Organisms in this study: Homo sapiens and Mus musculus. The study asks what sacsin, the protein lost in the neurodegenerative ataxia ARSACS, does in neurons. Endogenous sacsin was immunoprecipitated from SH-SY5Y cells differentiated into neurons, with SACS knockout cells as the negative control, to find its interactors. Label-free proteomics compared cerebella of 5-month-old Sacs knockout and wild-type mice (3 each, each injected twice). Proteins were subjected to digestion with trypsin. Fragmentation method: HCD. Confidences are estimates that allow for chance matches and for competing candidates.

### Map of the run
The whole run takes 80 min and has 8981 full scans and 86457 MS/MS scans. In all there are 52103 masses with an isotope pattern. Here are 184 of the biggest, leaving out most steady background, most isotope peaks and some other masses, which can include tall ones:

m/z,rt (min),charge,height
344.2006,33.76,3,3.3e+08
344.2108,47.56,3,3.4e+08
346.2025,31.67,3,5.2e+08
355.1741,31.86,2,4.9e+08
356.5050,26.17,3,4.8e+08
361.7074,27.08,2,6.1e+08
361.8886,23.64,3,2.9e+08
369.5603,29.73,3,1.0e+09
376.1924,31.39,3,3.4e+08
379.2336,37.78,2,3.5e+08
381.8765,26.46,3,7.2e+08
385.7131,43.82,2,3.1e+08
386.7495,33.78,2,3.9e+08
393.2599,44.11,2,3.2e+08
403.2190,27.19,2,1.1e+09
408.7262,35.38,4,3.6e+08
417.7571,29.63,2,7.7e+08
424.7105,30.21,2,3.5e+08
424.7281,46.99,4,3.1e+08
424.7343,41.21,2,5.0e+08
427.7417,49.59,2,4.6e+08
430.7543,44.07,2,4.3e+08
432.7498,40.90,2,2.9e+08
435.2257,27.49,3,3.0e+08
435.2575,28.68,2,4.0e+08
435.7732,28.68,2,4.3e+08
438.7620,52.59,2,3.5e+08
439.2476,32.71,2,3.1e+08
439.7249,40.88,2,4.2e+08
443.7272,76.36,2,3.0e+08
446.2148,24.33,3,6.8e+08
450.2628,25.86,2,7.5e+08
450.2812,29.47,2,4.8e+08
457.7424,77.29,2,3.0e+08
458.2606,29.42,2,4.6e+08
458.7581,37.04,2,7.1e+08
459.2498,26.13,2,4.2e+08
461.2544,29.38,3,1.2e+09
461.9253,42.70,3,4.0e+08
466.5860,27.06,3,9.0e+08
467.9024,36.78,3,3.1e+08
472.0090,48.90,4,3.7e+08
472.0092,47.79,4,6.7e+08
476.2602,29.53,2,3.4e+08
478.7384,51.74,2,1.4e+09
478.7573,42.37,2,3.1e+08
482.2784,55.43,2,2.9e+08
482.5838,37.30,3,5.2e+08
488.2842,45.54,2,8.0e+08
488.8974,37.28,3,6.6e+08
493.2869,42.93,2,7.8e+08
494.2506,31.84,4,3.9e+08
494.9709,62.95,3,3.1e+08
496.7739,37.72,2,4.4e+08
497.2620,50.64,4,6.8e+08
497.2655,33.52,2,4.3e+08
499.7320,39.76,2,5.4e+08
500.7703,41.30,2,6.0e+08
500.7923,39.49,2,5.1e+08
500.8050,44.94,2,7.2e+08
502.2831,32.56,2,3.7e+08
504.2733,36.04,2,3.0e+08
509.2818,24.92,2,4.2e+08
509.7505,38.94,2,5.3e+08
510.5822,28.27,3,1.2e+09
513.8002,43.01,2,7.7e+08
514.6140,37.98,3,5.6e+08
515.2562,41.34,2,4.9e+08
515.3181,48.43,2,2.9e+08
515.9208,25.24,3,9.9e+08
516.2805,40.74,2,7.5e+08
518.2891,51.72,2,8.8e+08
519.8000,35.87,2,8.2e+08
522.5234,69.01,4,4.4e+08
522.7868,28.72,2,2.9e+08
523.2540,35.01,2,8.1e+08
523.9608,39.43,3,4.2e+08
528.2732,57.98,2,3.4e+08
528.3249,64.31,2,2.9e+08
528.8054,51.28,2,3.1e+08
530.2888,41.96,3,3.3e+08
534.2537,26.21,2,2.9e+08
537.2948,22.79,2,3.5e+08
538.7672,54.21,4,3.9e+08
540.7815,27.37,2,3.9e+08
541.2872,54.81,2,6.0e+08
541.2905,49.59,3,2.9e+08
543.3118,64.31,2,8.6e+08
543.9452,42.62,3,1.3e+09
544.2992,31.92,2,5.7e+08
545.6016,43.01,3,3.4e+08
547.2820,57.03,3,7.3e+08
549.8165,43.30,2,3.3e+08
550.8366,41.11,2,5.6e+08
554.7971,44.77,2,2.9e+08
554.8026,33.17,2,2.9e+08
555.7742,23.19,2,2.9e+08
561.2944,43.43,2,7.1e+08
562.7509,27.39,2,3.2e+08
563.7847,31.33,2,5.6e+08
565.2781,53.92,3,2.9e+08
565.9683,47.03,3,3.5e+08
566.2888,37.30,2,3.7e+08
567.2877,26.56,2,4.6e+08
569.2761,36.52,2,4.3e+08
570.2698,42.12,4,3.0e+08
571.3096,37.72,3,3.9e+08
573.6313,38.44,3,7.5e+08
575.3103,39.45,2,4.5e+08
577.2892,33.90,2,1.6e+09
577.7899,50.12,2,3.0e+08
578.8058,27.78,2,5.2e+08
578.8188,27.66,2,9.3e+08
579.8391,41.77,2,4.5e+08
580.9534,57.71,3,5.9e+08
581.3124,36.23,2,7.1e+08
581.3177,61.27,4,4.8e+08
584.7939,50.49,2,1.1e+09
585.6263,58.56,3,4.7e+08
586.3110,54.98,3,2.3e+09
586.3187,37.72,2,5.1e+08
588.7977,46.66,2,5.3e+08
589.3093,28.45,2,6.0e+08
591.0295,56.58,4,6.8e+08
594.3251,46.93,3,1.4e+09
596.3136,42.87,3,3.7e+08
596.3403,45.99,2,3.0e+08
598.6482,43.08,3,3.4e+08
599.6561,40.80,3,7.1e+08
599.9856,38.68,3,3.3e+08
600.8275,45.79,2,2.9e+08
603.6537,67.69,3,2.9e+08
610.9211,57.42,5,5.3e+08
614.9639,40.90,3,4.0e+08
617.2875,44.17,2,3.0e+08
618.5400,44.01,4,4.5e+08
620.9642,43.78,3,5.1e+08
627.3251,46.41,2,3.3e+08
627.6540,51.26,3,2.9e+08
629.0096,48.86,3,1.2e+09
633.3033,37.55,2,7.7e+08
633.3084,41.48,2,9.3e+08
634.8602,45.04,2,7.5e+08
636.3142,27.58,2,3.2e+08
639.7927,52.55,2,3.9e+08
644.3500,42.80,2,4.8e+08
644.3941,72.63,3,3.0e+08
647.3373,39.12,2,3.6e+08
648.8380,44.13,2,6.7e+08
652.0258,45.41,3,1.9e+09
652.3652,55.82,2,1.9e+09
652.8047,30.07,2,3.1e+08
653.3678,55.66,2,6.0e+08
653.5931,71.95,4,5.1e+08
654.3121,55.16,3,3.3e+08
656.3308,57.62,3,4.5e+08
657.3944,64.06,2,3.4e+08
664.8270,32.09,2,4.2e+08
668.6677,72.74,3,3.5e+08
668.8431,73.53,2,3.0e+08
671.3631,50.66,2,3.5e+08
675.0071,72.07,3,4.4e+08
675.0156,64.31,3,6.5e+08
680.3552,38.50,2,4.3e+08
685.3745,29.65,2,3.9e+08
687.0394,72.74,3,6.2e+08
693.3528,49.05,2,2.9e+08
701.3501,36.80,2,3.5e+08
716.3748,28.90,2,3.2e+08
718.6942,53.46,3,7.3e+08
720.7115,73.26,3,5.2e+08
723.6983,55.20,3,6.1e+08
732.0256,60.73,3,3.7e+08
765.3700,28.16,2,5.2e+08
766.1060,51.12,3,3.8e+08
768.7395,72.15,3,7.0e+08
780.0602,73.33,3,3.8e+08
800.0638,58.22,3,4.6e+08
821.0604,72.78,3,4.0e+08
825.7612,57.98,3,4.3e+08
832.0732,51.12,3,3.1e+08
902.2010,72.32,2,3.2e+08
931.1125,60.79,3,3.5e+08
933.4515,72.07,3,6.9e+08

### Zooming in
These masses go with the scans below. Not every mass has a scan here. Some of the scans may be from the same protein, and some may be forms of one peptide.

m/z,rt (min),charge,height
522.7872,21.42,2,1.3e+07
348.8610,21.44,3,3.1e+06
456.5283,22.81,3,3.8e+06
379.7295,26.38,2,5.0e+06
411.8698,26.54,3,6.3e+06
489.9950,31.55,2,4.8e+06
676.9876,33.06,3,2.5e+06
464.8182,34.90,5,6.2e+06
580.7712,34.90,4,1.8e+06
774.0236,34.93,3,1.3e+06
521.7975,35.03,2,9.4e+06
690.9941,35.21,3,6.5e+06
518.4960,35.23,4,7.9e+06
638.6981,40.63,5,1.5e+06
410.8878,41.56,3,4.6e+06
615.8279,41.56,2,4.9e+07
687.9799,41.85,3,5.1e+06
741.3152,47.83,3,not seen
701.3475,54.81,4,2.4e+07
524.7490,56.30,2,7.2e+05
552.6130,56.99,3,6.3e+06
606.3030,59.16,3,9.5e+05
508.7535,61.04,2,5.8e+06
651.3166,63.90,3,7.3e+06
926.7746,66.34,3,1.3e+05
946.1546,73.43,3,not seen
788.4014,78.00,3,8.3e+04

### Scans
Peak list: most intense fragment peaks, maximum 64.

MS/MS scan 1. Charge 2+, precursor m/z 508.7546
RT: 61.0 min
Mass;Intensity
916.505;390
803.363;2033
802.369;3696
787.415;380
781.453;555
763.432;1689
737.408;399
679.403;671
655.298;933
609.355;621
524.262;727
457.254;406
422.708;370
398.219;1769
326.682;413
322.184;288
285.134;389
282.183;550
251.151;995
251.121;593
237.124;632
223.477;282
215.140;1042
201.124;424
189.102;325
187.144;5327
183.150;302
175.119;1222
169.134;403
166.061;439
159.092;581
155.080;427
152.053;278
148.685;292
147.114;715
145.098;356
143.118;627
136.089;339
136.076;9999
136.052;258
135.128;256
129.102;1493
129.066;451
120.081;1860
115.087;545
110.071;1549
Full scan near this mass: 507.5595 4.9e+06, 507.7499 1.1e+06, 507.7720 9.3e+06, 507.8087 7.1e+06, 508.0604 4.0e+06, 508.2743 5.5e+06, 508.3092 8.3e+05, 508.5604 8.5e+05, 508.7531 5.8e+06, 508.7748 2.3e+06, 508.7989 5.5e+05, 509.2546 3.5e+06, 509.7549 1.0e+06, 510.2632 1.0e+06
Match: TIFMWYR, probable, 85%
Source protein: 4-aminobutyrate aminotransferase, mitochondrial (Abat, P61922)
Labelled peaks: y1 = 175.119, y3 = 524.262, y4 = 655.298, y5 = 802.369, b2 = 215.140, a2 = 187.144, F immonium = 120.081, Y immonium = 136.076, W immonium = 159.092

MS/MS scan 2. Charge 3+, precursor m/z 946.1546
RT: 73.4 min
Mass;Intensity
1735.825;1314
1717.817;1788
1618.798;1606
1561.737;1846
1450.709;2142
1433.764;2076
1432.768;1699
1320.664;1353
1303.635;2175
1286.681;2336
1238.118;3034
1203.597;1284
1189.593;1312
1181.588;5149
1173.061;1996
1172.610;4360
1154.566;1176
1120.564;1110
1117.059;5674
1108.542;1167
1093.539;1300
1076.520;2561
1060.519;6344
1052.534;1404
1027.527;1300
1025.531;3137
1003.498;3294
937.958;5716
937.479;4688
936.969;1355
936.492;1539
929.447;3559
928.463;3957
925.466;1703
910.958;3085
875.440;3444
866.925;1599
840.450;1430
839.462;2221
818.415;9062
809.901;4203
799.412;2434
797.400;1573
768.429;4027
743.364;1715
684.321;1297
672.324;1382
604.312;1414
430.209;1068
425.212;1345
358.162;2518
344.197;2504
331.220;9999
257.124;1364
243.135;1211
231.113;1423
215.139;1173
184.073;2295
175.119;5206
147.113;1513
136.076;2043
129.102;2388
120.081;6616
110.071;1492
Match: FTLLELNNAANPAFNLFWAGWDRR, probable, 90%
Source protein: Protease 1 (P15636, Achromobacter lyticus), a common contaminant
Labelled peaks: y1 = 175.119, y2 = 331.220, y8 = 1093.539, y10 = 1320.664, y13^2 = 818.415, y14^2 = 875.440, y15^2 = 910.958, y17^2 = 1003.498, y18^2 = 1060.519, y19^2 = 1117.059, y20^2 = 1181.588, y21^2 = 1238.118, y5-NH3 = 672.324, y6-NH3 = 743.364, y7-NH3 = 929.447, y8-NH3 = 1076.520, y9-NH3 = 1189.593, y10-NH3 = 1303.635, y11-NH3 = 1450.709, y13-NH3 = 1618.798, y13-NH3^2 = 809.901, y14-NH3^2 = 866.925, y16-H2O^2 = 937.479, y16-NH3^2 = 937.958, y19-NH3^2 = 1108.542, y20-NH3^2 = 1173.061, b2-H2O = 231.113, b3-H2O = 344.197, internal-TL = 215.139, internal-LE = 243.135, internal-NAA = 257.124, internal-NPAF = 430.209, F immonium = 120.081

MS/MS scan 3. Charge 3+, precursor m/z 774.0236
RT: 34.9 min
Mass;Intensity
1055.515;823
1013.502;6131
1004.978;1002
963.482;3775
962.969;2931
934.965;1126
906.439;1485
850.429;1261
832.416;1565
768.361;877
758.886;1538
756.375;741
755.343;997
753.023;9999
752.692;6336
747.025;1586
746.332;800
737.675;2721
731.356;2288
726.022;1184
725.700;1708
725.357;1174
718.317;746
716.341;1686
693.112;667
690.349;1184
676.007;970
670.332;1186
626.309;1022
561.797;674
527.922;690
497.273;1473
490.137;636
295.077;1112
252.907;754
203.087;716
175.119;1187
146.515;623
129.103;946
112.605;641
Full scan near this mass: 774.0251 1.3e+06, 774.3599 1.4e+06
Match: M(ox)M(ox)TGGFFHKEEFRPSAPYR, secure, 99%
Source protein: 4-aminobutyrate aminotransferase, mitochondrial (Abat, P61922)
Labelled peaks: y1 = 175.119, y6 = 690.349, y8^2 = 497.273, y9^2 = 561.797, y10^2 = 626.309, y12^2 = 758.886, y13^2 = 832.416, y16^2 = 962.969, y17^2 = 1013.502, y17^3 = 676.007, b2 = 295.077, y17-NH3^2 = 1004.978, precursor-CH4SO^3 = 752.692, precursor-NH3^3 = 768.361, precursor-CH4SO^3 13C = 753.023

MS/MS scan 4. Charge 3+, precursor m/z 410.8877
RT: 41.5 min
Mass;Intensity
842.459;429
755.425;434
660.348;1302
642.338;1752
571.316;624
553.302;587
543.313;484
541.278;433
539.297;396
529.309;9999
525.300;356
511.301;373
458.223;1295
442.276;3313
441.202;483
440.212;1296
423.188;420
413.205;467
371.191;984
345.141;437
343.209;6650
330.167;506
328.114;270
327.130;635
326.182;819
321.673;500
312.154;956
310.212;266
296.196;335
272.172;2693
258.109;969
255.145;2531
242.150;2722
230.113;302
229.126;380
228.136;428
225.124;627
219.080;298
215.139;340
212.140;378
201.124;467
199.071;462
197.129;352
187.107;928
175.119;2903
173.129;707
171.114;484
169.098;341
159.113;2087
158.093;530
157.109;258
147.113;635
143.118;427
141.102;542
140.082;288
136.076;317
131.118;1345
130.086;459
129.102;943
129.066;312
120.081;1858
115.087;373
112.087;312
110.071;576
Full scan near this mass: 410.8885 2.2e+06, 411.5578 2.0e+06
Match: LQESLMSVAPR, secure, 99%
Source protein: 4-aminobutyrate aminotransferase, mitochondrial (Abat, P61922)
Labelled peaks: y1 = 175.119, y2 = 272.172, y3 = 343.209, y4 = 442.276, y5 = 529.309, y6 = 660.348, b2 = 242.150, b3 = 371.191, b4 = 458.223, y1-H2O = 157.109, y1-NH3 = 158.093, y2-NH3 = 255.145, y3-NH3 = 326.182, y5-H2O = 511.301, y6-H2O = 642.338, y6-H2O^2 = 321.673, y7-H2O = 755.425, y8-H2O = 842.459, b2-NH3 = 225.124, b4-H2O = 440.212, b4-NH3 = 441.202, b5-H2O = 553.302, internal-AP-CO = 141.102, internal-VA-CO = 143.118, internal-SV-CO = 159.113, internal-AP = 169.098, internal-VA = 171.114, internal-SL-CO = 173.129, internal-SV = 187.107, internal-SL = 201.124, internal-MS = 219.080, internal-QE-CO = 230.113, internal-QE = 258.109, internal-ESL-H2O = 312.154, internal-QES-H2O = 327.130, internal-ESL = 330.167, internal-QES = 345.141, R-NH3 immonium = 112.087

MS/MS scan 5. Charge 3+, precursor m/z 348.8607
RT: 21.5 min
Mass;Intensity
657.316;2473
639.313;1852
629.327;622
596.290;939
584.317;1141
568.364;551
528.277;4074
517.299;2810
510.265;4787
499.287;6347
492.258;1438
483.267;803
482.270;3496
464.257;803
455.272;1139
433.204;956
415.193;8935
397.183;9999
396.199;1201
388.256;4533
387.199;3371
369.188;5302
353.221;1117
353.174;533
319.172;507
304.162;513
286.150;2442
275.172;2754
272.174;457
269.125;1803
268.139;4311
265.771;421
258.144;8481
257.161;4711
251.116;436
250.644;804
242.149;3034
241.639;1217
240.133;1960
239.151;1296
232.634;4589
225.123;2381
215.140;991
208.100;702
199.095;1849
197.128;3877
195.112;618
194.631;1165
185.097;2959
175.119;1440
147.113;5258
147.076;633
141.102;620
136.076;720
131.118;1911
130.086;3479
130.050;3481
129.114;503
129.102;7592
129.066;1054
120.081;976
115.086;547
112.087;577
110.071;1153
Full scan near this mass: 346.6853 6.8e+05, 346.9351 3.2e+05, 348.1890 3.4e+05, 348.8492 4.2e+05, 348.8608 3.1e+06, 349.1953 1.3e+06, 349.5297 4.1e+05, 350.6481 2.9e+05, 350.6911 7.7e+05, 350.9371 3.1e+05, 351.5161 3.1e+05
Match: ERELELQK, secure, 99%
Source protein: Spectrin alpha chain, non-erythrocytic 1 (Sptan1, P16546)
Labelled peaks: y1 = 147.113, y2 = 275.172, y3 = 388.256, y3^2 = 194.631, y4 = 517.299, b2 = 286.150, b3 = 415.193, b3^2 = 208.100, b4 = 528.277, b5 = 657.316, y1-H2O = 129.102, y1-NH3 = 130.086, y2-H2O = 257.161, y2-NH3 = 258.144, y4-H2O = 499.287, b2-H2O = 268.139, b2-NH3 = 269.125, b3-H2O = 397.183, b3-H2O^2 = 199.095, b4-H2O = 510.265, b5-H2O = 639.313, a3 = 387.199, a5 = 629.327, internal-LQ = 242.149, R-NH3 immonium = 112.087, R immonium = 129.114

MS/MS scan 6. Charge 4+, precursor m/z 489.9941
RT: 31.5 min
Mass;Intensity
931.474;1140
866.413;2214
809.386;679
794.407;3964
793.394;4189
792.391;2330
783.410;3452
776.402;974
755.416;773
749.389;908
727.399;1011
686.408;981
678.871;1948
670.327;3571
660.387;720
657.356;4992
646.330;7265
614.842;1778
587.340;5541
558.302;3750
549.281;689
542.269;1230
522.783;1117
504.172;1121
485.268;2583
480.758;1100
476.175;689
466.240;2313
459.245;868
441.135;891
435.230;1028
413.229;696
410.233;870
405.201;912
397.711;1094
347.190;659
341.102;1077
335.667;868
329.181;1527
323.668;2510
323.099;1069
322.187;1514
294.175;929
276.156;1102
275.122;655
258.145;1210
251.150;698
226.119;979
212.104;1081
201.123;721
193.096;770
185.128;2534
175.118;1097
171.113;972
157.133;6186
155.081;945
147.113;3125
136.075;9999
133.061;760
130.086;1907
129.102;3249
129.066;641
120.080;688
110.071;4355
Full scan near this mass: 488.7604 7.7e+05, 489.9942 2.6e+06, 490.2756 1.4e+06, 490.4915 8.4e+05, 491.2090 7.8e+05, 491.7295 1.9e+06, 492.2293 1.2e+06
Match: DQN(-nh3)YPGAIAIHHPNVAEK, uncertain, 50% / DQ(-nh3)NYPGAIAIHHPNVAEK, outside chance, 25%
These differ only in where the modification sits.
Source protein: Protease 1 (P15636, Achromobacter lyticus), a common contaminant, if the peptide is right
Labelled peaks (top candidate): y1 = 147.113, y2 = 276.156, y3 = 347.190, y6 = 657.356, y6^2 = 329.181, y7 = 794.407, y7^2 = 397.711, y8 = 931.474, y8^2 = 466.240, y9^2 = 522.783, y10^2 = 558.302, y11^2 = 614.842, y11^3 = 410.233, y13^2 = 678.871, y14^2 = 727.399, y14^3 = 485.268, b4 = 504.172, y1-H2O = 129.102, y1-NH3 = 130.086, y2-H2O = 258.145, y7-H2O = 776.402, b3-H2O = 323.099, a4 = 476.175, internal-GA = 129.066, internal-PG = 155.081, internal-AI-CO = 157.133, internal-VA = 171.113, internal-AI = 185.128, internal-PN = 212.104, internal-PGA = 226.119, internal-IH = 251.150, internal-HH = 275.122, internal-AIH = 322.187, internal-AIHH = 459.245, H immonium = 110.071, Y immonium = 136.075

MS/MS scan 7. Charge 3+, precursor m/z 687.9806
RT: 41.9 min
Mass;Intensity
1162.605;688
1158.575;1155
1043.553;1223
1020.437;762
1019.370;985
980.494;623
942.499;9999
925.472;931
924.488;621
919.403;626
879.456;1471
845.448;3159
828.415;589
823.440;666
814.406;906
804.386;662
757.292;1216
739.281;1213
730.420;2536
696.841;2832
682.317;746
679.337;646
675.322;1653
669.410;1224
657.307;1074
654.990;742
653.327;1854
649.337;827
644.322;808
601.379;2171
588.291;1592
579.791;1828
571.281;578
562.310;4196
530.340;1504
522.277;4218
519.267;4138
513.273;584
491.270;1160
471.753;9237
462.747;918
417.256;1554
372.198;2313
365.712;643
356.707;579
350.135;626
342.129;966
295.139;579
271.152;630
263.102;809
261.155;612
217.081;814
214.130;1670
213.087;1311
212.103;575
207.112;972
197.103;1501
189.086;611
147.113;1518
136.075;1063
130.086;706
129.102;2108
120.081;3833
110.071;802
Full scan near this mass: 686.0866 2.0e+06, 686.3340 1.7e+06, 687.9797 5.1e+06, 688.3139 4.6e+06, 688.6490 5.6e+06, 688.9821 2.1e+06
Match: GRGTFC(triox)SFDTPDEAIRNK, probable, 90%
Source protein: 4-aminobutyrate aminotransferase, mitochondrial (Abat, P61922)
Labelled peaks: y1 = 147.113, y2 = 261.155, y3 = 417.256, y4 = 530.340, y5 = 601.379, y6 = 730.420, y6^2 = 365.712, y7 = 845.448, y8 = 942.499, y8^2 = 471.753, y9 = 1043.553, y9^2 = 522.277, y10 = 1158.575, y10^2 = 579.791, y11^2 = 653.327, y12^2 = 696.841, b2 = 214.130, b3 = 271.152, b4 = 372.198, b5 = 519.267, b7 = 757.292, y1-H2O = 129.102, y1-NH3 = 130.086, y6-H2O^2 = 356.707, y7-NH3 = 828.415, y8-H2O = 924.488, y8-NH3 = 925.472, y8-H2O^2 = 462.747, y9-H2O^2 = 513.273, y10-NH3^2 = 571.281, y11-H2O^2 = 644.322, b2-NH3 = 197.103, b7-H2O = 739.281, a5 = 491.270, internal-DT-CO = 189.086, internal-PD = 213.087, internal-DT = 217.081, internal-FD = 263.102, internal-PDE = 342.129, internal-SFD = 350.135, F immonium = 120.081

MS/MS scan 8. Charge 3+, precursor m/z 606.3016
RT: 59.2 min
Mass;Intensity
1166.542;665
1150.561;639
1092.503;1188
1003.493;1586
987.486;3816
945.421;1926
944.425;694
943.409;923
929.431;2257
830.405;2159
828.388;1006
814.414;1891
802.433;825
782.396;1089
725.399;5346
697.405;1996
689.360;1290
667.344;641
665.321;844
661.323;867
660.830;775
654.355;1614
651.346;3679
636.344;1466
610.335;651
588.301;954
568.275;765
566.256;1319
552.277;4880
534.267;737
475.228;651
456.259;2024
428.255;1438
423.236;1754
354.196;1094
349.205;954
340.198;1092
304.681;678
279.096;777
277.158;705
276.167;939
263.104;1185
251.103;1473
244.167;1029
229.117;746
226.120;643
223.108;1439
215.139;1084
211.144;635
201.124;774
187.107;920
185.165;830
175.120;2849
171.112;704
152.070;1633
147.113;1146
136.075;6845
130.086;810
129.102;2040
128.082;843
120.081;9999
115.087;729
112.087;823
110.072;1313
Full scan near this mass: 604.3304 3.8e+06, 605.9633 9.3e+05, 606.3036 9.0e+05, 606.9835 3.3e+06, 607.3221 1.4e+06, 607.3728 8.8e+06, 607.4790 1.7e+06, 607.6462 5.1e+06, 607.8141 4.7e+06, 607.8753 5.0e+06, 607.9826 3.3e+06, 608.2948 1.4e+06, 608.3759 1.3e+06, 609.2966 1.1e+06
Match: not identified

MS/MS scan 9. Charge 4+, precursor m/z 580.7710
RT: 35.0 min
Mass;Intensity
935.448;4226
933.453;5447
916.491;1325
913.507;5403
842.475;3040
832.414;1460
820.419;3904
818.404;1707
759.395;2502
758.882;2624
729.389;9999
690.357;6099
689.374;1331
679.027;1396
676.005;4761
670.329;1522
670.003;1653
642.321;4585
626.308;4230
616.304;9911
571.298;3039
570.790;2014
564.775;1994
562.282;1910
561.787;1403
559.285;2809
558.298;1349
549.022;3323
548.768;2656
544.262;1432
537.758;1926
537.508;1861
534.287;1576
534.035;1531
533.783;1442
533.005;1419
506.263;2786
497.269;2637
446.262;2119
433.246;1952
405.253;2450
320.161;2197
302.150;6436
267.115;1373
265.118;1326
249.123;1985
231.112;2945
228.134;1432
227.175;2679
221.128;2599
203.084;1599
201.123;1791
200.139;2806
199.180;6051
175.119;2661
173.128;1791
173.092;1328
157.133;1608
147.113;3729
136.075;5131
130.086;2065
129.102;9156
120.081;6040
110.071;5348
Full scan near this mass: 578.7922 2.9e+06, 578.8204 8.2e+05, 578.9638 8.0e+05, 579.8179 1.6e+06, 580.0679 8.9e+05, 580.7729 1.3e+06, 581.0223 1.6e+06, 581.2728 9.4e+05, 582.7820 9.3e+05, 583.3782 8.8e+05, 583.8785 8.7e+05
Same neutral mass as scan 3, in a different charge state and at about the same time. Shared peaks include that scan's y1, y6, y8^2, y9^2, y10^2, y12^2, y13^2 and y17^3.
Match: M(ox)M(ox)TGGFFHKEEFRPSAPYR, secure, 99%
Source protein: 4-aminobutyrate aminotransferase, mitochondrial (Abat, P61922)
Labelled peaks: y1 = 175.119, y4 = 506.263, y6 = 690.357, y8^2 = 497.269, y9^2 = 561.787, y10^2 = 626.308, y12^2 = 758.882, y13^2 = 832.414, y16^3 = 642.321, y17^3 = 676.005, precursor-CH4SO^4 = 564.775, H immonium = 110.071, F immonium = 120.081, Y immonium = 136.075
Likely also present: FTAIIGPNGSGK [z=2] - y1 = 147.113, b2 = 249.123, b3 = 320.161, b4 = 433.246, y6 = 559.285, y7 = 616.304, y8 = 729.389, y9 = 842.475, y10 = 913.507

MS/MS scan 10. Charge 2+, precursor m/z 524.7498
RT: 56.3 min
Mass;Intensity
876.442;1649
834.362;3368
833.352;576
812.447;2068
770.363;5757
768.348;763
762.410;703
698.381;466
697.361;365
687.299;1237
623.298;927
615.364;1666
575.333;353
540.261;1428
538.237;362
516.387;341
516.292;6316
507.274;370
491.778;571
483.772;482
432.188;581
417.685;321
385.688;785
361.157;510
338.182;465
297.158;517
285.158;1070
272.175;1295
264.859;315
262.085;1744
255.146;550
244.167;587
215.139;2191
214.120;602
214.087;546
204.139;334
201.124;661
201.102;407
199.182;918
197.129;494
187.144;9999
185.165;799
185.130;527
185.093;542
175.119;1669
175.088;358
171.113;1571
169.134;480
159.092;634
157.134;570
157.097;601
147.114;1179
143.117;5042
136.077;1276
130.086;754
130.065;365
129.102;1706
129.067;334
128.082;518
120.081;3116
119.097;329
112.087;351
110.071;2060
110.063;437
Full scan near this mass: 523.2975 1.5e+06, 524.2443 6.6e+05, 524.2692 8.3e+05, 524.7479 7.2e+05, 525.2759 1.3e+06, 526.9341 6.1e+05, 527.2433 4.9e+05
Relative to scan 1, this peptide measures about 31.99 Da heavier. The peaks in common include scan 1's b2 and y1. Moved by the same mass: scan 1's y4 to 687.299, y5 to 834.362.
Match: TIFM(ox)W(ox)YR, probable, 90%
Source protein: 4-aminobutyrate aminotransferase, mitochondrial (Abat, P61922)
Labelled peaks: y1 = 175.119, y2 = 338.182, y3 = 540.261, y4 = 687.299, y5 = 834.362, y5^2 = 417.685, b2 = 215.139, y4-CH4SO = 623.298, y5-CH4SO = 770.363, y5-CH4SO^2 = 385.688, b2-H2O = 197.129, a2 = 187.144, R-NH3 immonium = 112.087, F immonium = 120.081, Y immonium = 136.077, W immonium = 159.092

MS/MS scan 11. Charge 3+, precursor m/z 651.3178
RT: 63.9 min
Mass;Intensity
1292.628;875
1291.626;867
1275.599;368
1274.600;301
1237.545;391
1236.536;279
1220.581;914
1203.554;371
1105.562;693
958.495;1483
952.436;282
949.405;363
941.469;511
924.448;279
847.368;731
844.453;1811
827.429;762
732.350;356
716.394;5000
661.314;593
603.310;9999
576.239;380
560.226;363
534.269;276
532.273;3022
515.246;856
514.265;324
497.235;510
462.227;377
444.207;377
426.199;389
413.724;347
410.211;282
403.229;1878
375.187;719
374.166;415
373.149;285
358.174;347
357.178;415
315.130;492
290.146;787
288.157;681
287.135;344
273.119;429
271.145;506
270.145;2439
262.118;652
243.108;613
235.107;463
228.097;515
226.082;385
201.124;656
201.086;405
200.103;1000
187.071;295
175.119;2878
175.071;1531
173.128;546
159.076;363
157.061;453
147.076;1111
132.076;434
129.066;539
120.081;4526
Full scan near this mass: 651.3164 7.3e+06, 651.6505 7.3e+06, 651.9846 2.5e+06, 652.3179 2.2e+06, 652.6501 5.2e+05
Match: SSLSSAQADFNQLAELDR, secure, 99%
Source protein: Spectrin alpha chain, non-erythrocytic 1 (Sptan1, P16546)
Labelled peaks: y1 = 175.119, y2 = 290.146, y3 = 403.229, y4 = 532.273, y5 = 603.310, y6 = 716.394, y7 = 844.453, y8 = 958.495, y9 = 1105.562, y10 = 1220.581, y11 = 1291.626, b2 = 175.071, b3 = 288.157, b4 = 375.187, b7 = 661.314, b8 = 732.350, y2-NH3 = 273.119, y4-H2O = 514.265, y7-NH3 = 827.429, y7-H2O^2 = 413.724, y8-NH3 = 941.469, y10-NH3 = 1203.554, y11-NH3 = 1274.600, y17-NH3^2 = 924.448, b2-H2O = 157.061, b3-H2O = 270.145, b4-H2O = 357.178, b5-H2O = 444.207, b6-H2O = 515.246, a2 = 147.076, internal-SA = 159.076, internal-SL-CO = 173.128, internal-AD = 187.071, internal-AQ = 200.103, internal-AE = 201.086, internal-SL = 201.124, internal-NQ = 243.108, internal-FN = 262.118, internal-SAQ = 287.135, internal-QAD = 315.130, internal-SAQA = 358.174, internal-SSAQ = 374.166, F immonium = 120.081, y11-NH3 13C = 1275.599, y11 13C = 1292.628

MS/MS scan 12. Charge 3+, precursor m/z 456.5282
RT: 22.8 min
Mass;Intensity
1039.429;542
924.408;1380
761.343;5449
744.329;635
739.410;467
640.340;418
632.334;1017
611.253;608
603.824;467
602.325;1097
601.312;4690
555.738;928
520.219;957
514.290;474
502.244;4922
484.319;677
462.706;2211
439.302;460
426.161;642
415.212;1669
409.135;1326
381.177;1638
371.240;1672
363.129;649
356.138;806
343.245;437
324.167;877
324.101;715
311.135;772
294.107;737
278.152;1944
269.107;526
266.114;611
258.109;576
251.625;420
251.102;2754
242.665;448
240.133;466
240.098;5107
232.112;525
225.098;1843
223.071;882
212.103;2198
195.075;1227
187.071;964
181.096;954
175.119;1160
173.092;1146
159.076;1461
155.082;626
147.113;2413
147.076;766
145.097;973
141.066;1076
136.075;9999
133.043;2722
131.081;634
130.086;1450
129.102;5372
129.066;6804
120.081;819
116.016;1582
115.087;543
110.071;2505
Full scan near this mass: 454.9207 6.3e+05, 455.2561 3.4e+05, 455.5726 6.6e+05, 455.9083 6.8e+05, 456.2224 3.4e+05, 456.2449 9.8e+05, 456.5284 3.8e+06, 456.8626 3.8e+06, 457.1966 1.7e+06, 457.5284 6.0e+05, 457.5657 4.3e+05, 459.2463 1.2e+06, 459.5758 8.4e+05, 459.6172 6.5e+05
Match: EQADYC(cam)VSHMK, secure, 99%
Source protein: Spectrin alpha chain, non-erythrocytic 1 (Sptan1, P16546)
Labelled peaks: y1 = 147.113, y2 = 278.152, y3 = 415.212, y4 = 502.244, y4^2 = 251.625, y5 = 601.312, y6 = 761.343, y6^2 = 381.177, y7 = 924.408, y7^2 = 462.706, y8 = 1039.429, y8^2 = 520.219, y9^2 = 555.738, b2 = 258.109, y1-H2O = 129.102, y1-NH3 = 130.086, y10-NH3^2 = 611.253, b2-H2O = 240.098, b3-H2O = 311.135, b4-H2O = 426.161, internal-AD-CO = 159.076, internal-AD = 187.071, internal-SH = 225.098, internal-HM = 269.107, internal-YC(cam) = 324.101, internal-VSH = 324.167, internal-SHM = 356.138, H immonium = 110.071, C(cam) immonium = 133.043, Y immonium = 136.075

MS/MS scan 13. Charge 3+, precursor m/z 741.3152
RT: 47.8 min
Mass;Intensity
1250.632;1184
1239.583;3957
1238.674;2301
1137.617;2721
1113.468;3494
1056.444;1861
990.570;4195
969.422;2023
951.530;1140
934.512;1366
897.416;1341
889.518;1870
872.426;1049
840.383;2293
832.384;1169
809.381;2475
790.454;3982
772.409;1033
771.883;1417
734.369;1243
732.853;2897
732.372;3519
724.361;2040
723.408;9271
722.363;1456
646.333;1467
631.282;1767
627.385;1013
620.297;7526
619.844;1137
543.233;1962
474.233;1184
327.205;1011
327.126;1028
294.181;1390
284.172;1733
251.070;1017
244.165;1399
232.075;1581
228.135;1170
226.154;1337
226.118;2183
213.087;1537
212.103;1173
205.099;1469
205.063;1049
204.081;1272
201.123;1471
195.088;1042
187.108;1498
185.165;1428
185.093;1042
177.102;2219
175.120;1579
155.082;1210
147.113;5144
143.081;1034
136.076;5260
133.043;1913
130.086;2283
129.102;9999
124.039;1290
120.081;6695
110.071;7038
Match: GM(ox)SQLITMAC(cam)GSC(cam)SNENAFK, probable, 85% / GMSQLITM(ox)AC(cam)GSC(cam)SNENAFK, outside chance, 5%
These differ only in where the modification sits.
Source protein: 4-aminobutyrate aminotransferase, mitochondrial (Abat, P61922)
Labelled peaks (top candidate): y1 = 147.113, y2 = 294.181, y7 = 809.381, y8 = 969.422, y9 = 1056.444, y10 = 1113.468, b2 = 205.063, b6 = 646.333, y1-H2O = 129.102, y1-NH3 = 130.086, F immonium = 120.081, C(cam) immonium = 133.043

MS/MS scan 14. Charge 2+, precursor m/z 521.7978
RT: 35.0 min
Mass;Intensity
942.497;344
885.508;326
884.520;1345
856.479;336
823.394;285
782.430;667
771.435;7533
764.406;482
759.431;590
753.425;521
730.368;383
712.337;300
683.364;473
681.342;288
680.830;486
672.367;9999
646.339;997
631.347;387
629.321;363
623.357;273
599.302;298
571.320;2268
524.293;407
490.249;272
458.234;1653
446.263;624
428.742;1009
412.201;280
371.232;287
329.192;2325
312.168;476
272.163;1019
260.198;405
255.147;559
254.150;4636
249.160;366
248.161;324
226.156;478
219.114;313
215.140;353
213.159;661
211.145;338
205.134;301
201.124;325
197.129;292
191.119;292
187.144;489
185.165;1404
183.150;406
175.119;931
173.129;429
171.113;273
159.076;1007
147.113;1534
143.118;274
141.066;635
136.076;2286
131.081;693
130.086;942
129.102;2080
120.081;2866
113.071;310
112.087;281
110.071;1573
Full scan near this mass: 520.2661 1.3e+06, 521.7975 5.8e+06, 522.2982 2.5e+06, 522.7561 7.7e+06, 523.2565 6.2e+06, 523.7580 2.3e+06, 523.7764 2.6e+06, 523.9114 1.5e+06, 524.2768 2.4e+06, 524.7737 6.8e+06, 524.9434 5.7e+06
Match: GTIVTIEGPR, secure, 99%
Source protein: S-methyl-5'-thioadenosine phosphorylase (Mtap, Q9CQ65)
Labelled peaks: y1 = 175.119, y3 = 329.192, y4 = 458.234, y5 = 571.320, y6 = 672.367, y8 = 884.520, b2 = 159.076, b3 = 272.163, b4 = 371.232, b8 = 771.435, y2-NH3 = 255.147, y3-NH3 = 312.168, b2-H2O = 141.066, b3-H2O = 254.150, a2 = 131.081, internal-VT-CO = 173.129, internal-IV-CO = 185.165, internal-TI-CO = 187.144, internal-TI-H2O = 197.129, internal-VT = 201.124, internal-IV = 213.159, internal-TI = 215.140, R-NH3 immonium = 112.087

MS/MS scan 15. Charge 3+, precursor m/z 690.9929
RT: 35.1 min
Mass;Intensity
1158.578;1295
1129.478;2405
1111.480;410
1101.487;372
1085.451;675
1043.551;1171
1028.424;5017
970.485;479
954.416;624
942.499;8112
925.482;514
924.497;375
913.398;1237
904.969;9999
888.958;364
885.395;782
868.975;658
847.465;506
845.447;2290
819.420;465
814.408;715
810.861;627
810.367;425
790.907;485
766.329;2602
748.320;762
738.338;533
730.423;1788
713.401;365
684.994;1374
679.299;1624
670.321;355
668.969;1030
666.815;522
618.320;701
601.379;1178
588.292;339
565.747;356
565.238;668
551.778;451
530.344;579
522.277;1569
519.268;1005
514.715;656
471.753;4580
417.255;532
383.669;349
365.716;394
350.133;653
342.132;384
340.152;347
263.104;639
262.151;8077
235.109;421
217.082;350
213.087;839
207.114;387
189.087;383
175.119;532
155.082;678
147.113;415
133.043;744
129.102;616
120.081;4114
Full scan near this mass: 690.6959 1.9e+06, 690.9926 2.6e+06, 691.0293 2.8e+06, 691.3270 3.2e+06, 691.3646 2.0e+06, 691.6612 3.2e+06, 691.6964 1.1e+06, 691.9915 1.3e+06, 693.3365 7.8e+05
Compared with scan 7, this peptide measures about 9.04 Da heavier. The peaks in common include scan 7's y6, y6^2, y7, y8, y8^2, y9, y9^2 and y10. Shifted by that mass: that scan's b7 to 766.329.
Match: GRGTFC(cam)SFDTPDEAIRNK, secure, 99%
Source protein: 4-aminobutyrate aminotransferase, mitochondrial (Abat, P61922)
Labelled peaks: y1 = 147.113, y3 = 417.255, y4 = 530.344, y5 = 601.379, y6 = 730.423, y6^2 = 365.716, y7 = 845.447, y8 = 942.499, y8^2 = 471.753, y9 = 1043.551, y9^2 = 522.277, y10 = 1158.578, b5 = 519.268, b6 = 679.299, b6^2 = 340.152, b7 = 766.329, b7^2 = 383.669, b8 = 913.398, b9 = 1028.424, b9^2 = 514.715, b10 = 1129.478, b10^2 = 565.238, y1-H2O = 129.102, y6-NH3 = 713.401, y8-H2O = 924.497, y8-NH3 = 925.482, b7-H2O = 748.320, b17-NH3^2 = 954.416, a7 = 738.338, precursor-H2O^3 = 684.994, internal-DT-CO = 189.087, internal-SF-CO = 207.114, internal-PD = 213.087, internal-DT = 217.082, internal-SF = 235.109, internal-FD = 263.104, internal-PDE = 342.132, internal-SFD = 350.133, F immonium = 120.081, C(cam) immonium = 133.043

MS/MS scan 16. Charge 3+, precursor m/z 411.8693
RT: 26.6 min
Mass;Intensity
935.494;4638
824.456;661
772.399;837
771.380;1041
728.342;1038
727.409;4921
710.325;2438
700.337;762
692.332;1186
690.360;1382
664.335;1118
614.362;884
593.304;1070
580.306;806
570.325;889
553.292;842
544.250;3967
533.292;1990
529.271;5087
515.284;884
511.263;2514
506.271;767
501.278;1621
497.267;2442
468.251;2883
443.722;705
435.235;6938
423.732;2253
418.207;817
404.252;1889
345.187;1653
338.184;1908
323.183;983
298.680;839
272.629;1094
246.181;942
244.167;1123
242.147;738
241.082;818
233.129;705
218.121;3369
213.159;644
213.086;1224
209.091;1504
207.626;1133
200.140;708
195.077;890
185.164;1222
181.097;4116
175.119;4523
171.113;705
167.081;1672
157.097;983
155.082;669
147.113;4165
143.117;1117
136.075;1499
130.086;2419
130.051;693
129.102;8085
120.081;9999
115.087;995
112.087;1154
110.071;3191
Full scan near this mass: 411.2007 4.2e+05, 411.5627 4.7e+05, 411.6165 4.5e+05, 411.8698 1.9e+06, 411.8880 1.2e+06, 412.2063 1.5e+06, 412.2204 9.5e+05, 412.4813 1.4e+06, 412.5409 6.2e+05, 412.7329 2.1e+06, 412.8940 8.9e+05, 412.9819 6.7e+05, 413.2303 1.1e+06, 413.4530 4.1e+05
Match: EE(-h2o)FRPSAPYR, uncertain, 50% / E(-h2o)EFRPSAPYR, uncertain, 40%
These differ only in where the modification sits.
Source protein: 4-aminobutyrate aminotransferase, mitochondrial (Abat, P61922)
Labelled peaks (top candidate): y1 = 175.119, y2 = 338.184, y3 = 435.235, y3^2 = 218.121, y4 = 506.271, y5 = 593.304, y6 = 690.360, y7^2 = 423.732, y8^2 = 497.267, b2 = 241.082, b4 = 544.250, b4^2 = 272.629, b6 = 728.342, y3-NH3 = 418.207, b6-H2O = 710.325, a2 = 213.086, a6 = 700.337, R-NH3 immonium = 112.087, F immonium = 120.081, Y immonium = 136.075

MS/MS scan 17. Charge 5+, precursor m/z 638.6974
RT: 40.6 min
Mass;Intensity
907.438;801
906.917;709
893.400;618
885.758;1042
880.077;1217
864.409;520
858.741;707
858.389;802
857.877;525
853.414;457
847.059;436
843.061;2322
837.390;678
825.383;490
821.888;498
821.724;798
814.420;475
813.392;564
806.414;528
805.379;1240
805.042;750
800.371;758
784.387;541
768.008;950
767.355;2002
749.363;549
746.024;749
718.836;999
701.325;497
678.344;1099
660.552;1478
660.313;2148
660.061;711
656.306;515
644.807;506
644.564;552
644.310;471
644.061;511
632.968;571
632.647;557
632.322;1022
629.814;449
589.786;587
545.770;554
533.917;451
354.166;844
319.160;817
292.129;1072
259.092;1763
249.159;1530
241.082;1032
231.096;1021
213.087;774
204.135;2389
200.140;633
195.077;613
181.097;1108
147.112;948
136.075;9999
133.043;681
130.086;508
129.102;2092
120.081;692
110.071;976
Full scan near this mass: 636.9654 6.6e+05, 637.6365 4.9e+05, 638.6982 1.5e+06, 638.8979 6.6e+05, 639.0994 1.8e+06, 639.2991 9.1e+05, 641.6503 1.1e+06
Match: EELYQNLTREQADYC(cam)VSHM(ox)KPYVDGK, secure, 99%
Source protein: Spectrin alpha chain, non-erythrocytic 1 (Sptan1, P16546)
Labelled peaks: y1 = 147.112, y2 = 204.135, y3 = 319.160, y6 = 678.344, y9^2 = 545.770, y12^2 = 718.836, y13^2 = 800.371, y13^3 = 533.917, y14^2 = 857.877, y15^2 = 893.400, y19^3 = 767.355, y20^3 = 805.042, y21^3 = 843.061, y22^3 = 885.758, b2 = 259.092, y1-H2O = 129.102, y1-NH3 = 130.086, b2-H2O = 241.082, b3-H2O = 354.166, b10-H2O^2 = 629.814, a2 = 231.096, internal-YQ = 292.129, H immonium = 110.071, C(cam) immonium = 133.043, Y immonium = 136.075, y20^3 13C = 805.379

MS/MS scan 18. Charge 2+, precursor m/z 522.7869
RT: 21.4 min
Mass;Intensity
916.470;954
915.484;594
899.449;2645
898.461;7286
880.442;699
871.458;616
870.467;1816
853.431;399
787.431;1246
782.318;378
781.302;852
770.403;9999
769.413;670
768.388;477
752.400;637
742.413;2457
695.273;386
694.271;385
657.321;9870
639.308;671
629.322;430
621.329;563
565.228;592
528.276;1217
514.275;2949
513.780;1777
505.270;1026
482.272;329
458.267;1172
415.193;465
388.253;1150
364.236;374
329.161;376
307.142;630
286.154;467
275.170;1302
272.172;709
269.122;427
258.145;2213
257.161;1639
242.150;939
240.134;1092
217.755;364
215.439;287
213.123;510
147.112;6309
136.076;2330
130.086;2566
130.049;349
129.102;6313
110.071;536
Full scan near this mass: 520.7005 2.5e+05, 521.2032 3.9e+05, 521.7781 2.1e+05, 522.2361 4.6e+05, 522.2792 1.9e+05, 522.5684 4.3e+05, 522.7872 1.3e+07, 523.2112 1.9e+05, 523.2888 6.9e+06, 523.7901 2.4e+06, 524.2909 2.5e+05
The same neutral mass as scan 5, in a different charge state and at about the same time. Shared peaks include scan 5's b2, b3, b4, b5, y1, y2 and y3.
Match: ERELELQK, secure, 99%
Source protein: Spectrin alpha chain, non-erythrocytic 1 (Sptan1, P16546)
Labelled peaks: y1 = 147.112, y2 = 275.170, y3 = 388.253, y7^2 = 458.267, b2 = 286.154, b3 = 415.193, b4 = 528.276, b5 = 657.321, b5^2 = 329.161, b6 = 770.403, b7 = 898.461, y1-H2O = 129.102, y1-NH3 = 130.086, y2-H2O = 257.161, y2-NH3 = 258.145, b2-NH3 = 269.122, b5-H2O = 639.308, b6-H2O = 752.400, b7-H2O = 880.442, a5 = 629.322, a6 = 742.413, a7 = 870.467, precursor-H2O^2 = 513.780, precursor-NH3^2 = 514.275, internal-LQ = 242.150

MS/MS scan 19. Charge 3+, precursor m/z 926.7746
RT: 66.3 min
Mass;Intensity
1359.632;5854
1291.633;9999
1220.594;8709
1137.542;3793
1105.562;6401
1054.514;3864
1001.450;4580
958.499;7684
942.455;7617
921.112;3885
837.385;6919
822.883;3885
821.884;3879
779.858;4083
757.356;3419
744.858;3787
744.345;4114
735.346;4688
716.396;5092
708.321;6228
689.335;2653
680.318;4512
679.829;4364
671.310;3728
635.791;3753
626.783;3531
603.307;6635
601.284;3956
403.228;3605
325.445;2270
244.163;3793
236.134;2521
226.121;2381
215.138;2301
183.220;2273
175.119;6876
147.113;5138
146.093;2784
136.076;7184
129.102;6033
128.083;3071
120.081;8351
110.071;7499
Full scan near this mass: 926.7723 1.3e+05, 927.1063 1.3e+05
Relative to scan 11, this peptide measures about 826.37 Da heavier. The peaks in common include scan 11's y1, y3, y5, y6, y8, y9, y10 and y11. Shifted by that mass: that scan's b2 to 1001.450 (b9 here).
Match: EAHDAFRSSLSSAQADFNQLAELDR, secure, 99%
Source protein: Spectrin alpha chain, non-erythrocytic 1 (Sptan1, P16546)
Labelled peaks: y1 = 175.119, y3 = 403.228, y5 = 603.307, y6 = 716.396, y8 = 958.499, y9 = 1105.562, y10 = 1220.594, y11 = 1291.633, y19^2 = 1054.514, b9 = 1001.450, b11^2 = 601.284, b13 = 1359.632, b13^2 = 680.318, b14^2 = 744.345, b15^2 = 779.858, b16^2 = 837.385, b12-H2O^2 = 635.791, b13-H2O^2 = 671.310, b14-H2O^2 = 735.346, precursor-NH3^3 = 921.112, H immonium = 110.071, F immonium = 120.081

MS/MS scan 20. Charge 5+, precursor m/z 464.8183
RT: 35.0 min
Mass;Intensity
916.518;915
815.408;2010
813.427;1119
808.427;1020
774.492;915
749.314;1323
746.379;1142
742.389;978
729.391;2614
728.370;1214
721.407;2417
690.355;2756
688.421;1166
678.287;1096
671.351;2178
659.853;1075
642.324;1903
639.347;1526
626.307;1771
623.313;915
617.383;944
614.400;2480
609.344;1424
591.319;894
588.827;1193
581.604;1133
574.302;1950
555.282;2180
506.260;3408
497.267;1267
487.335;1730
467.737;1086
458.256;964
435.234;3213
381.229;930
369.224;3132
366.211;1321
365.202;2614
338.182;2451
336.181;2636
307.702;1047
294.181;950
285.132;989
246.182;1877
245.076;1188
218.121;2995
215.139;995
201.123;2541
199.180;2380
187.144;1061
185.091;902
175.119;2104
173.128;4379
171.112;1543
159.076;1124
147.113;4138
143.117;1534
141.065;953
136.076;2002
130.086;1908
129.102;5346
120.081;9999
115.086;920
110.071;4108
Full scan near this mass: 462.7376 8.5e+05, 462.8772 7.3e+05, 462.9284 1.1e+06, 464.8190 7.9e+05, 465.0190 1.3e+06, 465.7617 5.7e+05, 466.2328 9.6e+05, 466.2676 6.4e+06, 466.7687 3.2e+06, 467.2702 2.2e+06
Same neutral mass as scan 9, at another charge and at about the same time. The peaks in common include scan 9's y1, y6, y8^2, y10^2 and y16^3.
Match: M(ox)M(ox)TGGFFHKEEFRPSAPYR, secure, 99%
Source protein: 4-aminobutyrate aminotransferase, mitochondrial (Abat, P61922)
Labelled peaks: y1 = 175.119, y2 = 338.182, y3 = 435.234, y3^2 = 218.121, y6 = 690.355, y8^2 = 497.267, y10^2 = 626.307, y12^3 = 506.260, y13^3 = 555.282, y15^3 = 623.313, y16^3 = 642.324, H immonium = 110.071, F immonium = 120.081, Y immonium = 136.076

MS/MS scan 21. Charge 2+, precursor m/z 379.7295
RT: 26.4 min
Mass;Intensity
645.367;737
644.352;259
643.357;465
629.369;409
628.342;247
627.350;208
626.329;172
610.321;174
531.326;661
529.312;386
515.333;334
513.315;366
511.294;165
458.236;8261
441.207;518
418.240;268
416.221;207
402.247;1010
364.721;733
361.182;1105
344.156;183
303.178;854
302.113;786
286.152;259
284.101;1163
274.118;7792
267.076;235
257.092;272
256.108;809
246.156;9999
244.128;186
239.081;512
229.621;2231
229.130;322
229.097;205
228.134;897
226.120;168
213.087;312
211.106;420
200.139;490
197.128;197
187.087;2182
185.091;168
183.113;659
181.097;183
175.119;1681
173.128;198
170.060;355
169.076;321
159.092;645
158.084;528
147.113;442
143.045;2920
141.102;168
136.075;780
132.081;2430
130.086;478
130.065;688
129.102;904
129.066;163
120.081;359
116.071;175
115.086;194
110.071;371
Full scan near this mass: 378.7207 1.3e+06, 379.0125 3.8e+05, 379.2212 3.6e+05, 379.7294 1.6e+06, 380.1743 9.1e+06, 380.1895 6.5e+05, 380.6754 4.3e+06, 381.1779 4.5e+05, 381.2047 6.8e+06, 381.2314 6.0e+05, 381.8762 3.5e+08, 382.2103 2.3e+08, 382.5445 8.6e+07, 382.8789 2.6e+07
Match: LNLTAAR, favoured, 70% / LNITAAR, outside chance, 10%
Leucine and isoleucine cannot be told apart here.
Source protein: EMILIN-1 (EMILIN1, Q9Y6C2, Homo sapiens) (or a close relative), if the peptide is right
Labelled peaks (top candidate): y1 = 175.119, y2 = 246.156, y4 = 418.240, y5 = 531.326, y6 = 645.367, b2 = 228.134, y2-NH3 = 229.130, y5-H2O = 513.315, y6-NH3 = 628.342, b2-NH3 = 211.106, a2 = 200.139, internal-TAA-H2O = 226.120, internal-TAA = 244.128

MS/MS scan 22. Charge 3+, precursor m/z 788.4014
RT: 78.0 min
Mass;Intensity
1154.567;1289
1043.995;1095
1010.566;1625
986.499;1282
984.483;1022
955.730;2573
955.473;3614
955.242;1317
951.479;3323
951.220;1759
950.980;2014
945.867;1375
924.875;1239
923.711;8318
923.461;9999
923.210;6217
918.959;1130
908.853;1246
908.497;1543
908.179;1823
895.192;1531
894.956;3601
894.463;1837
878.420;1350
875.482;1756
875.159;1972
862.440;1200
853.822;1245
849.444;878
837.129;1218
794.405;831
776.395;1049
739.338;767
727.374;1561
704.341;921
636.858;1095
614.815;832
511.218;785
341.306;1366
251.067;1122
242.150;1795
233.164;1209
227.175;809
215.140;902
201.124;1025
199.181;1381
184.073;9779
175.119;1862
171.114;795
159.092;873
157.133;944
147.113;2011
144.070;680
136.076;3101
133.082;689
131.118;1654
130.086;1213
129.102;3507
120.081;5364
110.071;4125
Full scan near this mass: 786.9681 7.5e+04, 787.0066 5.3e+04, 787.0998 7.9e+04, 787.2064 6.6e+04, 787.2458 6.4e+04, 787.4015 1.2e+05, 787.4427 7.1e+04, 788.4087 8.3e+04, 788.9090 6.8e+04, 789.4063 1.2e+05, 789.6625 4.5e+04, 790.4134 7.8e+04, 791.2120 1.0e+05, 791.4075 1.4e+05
Match: unknown

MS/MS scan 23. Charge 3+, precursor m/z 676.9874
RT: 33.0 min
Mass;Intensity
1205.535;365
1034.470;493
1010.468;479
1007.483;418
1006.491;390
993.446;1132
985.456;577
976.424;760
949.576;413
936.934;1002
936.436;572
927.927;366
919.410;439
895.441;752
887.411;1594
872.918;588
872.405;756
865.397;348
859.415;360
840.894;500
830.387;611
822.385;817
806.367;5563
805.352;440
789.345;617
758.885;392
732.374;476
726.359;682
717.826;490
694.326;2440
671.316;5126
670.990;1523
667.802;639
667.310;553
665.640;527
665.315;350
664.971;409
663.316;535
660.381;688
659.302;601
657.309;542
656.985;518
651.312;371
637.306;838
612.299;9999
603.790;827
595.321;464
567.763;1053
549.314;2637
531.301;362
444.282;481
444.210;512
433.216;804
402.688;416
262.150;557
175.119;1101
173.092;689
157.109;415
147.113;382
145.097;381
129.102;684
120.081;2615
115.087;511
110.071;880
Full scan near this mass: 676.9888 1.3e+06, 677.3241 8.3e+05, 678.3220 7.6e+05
Match: REYEIDGRDYHFVSSR, secure, 99%
Source protein: Disks large homolog 4 (Dlg4, Q62108)
Labelled peaks: y1 = 175.119, y2 = 262.150, y5 = 595.321, y6 = 732.374, y7 = 895.441, y8 = 1010.468, y10^2 = 612.299, y12^2 = 726.359, y14^2 = 872.405, y15^2 = 936.934, b6 = 806.367, b9^2 = 567.763, b11^2 = 717.826, b13^2 = 840.894, b15^2 = 927.927, y1-H2O = 157.109, y8-NH3 = 993.446, y10-NH3^2 = 603.790, b6-NH3 = 789.345, b15-NH3^2 = 919.410, precursor-H2O^3 = 670.990, precursor-NH3^3 = 671.316, H immonium = 110.071, F immonium = 120.081

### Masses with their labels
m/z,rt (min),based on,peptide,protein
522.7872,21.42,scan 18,ERELELQK,Sptan1
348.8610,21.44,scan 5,ERELELQK,Sptan1
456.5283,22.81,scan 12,EQADYC(cam)VSHMK,Sptan1
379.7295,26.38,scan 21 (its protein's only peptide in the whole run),LNLTAAR (uncertain),"EMILIN1 (or a close relative), if the peptide is right (rests on one peptide)"
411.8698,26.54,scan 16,EE(-h2o)FRPSAPYR (site uncertain),Abat
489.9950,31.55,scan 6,DQN(-nh3)YPGAIAIHHPNVAEK (only a guess),"Protease 1 (P15636) of Achromobacter lyticus, a contaminant, if the peptide is right"
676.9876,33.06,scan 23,REYEIDGRDYHFVSSR,Dlg4
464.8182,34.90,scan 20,M(ox)M(ox)TGGFFHKEEFRPSAPYR,Abat
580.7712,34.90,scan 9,M(ox)M(ox)TGGFFHKEEFRPSAPYR,Abat
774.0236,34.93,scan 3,M(ox)M(ox)TGGFFHKEEFRPSAPYR,Abat
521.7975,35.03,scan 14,GTIVTIEGPR,Mtap
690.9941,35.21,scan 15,GRGTFC(cam)SFDTPDEAIRNK,Abat
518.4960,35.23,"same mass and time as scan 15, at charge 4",GRGTFC(cam)SFDTPDEAIRNK,Abat
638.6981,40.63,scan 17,EELYQNLTREQADYC(cam)VSHM(ox)KPYVDGK,Sptan1
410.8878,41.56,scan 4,LQESLMSVAPR,Abat
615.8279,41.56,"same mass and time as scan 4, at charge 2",LQESLMSVAPR,Abat
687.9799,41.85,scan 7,GRGTFC(triox)SFDTPDEAIRNK,Abat
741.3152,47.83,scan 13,GM(ox)SQLITMAC(cam)GSC(cam)SNENAFK (site uncertain),Abat
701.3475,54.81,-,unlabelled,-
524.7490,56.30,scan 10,TIFM(ox)W(ox)YR,Abat
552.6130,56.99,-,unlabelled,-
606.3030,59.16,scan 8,unlabelled,-
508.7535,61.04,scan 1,TIFMWYR,Abat
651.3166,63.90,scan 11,SSLSSAQADFNQLAELDR,Sptan1
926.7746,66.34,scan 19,EAHDAFRSSLSSAQADFNQLAELDR,Sptan1
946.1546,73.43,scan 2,FTLLELNNAANPAFNLFWAGWDRR,"Protease 1 (P15636) of Achromobacter lyticus, a contaminant"
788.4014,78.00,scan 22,unlabelled,-

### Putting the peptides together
- Scans 1, 3, 4, 7, 9, 10, 13, 15, 16 and 20: 6 peptides of 4-aminobutyrate aminotransferase, mitochondrial (Abat, P61922). These scans cover residues 143-180, 359-377 and 435-452 of its 500 residues.
- Scans 5, 11, 12, 17, 18 and 19: 5 peptides of Spectrin alpha chain, non-erythrocytic 1 (Sptan1, P16546). These scans cover residues 2131-2155, 2188-2195 and 2427-2452 of its 2472 residues.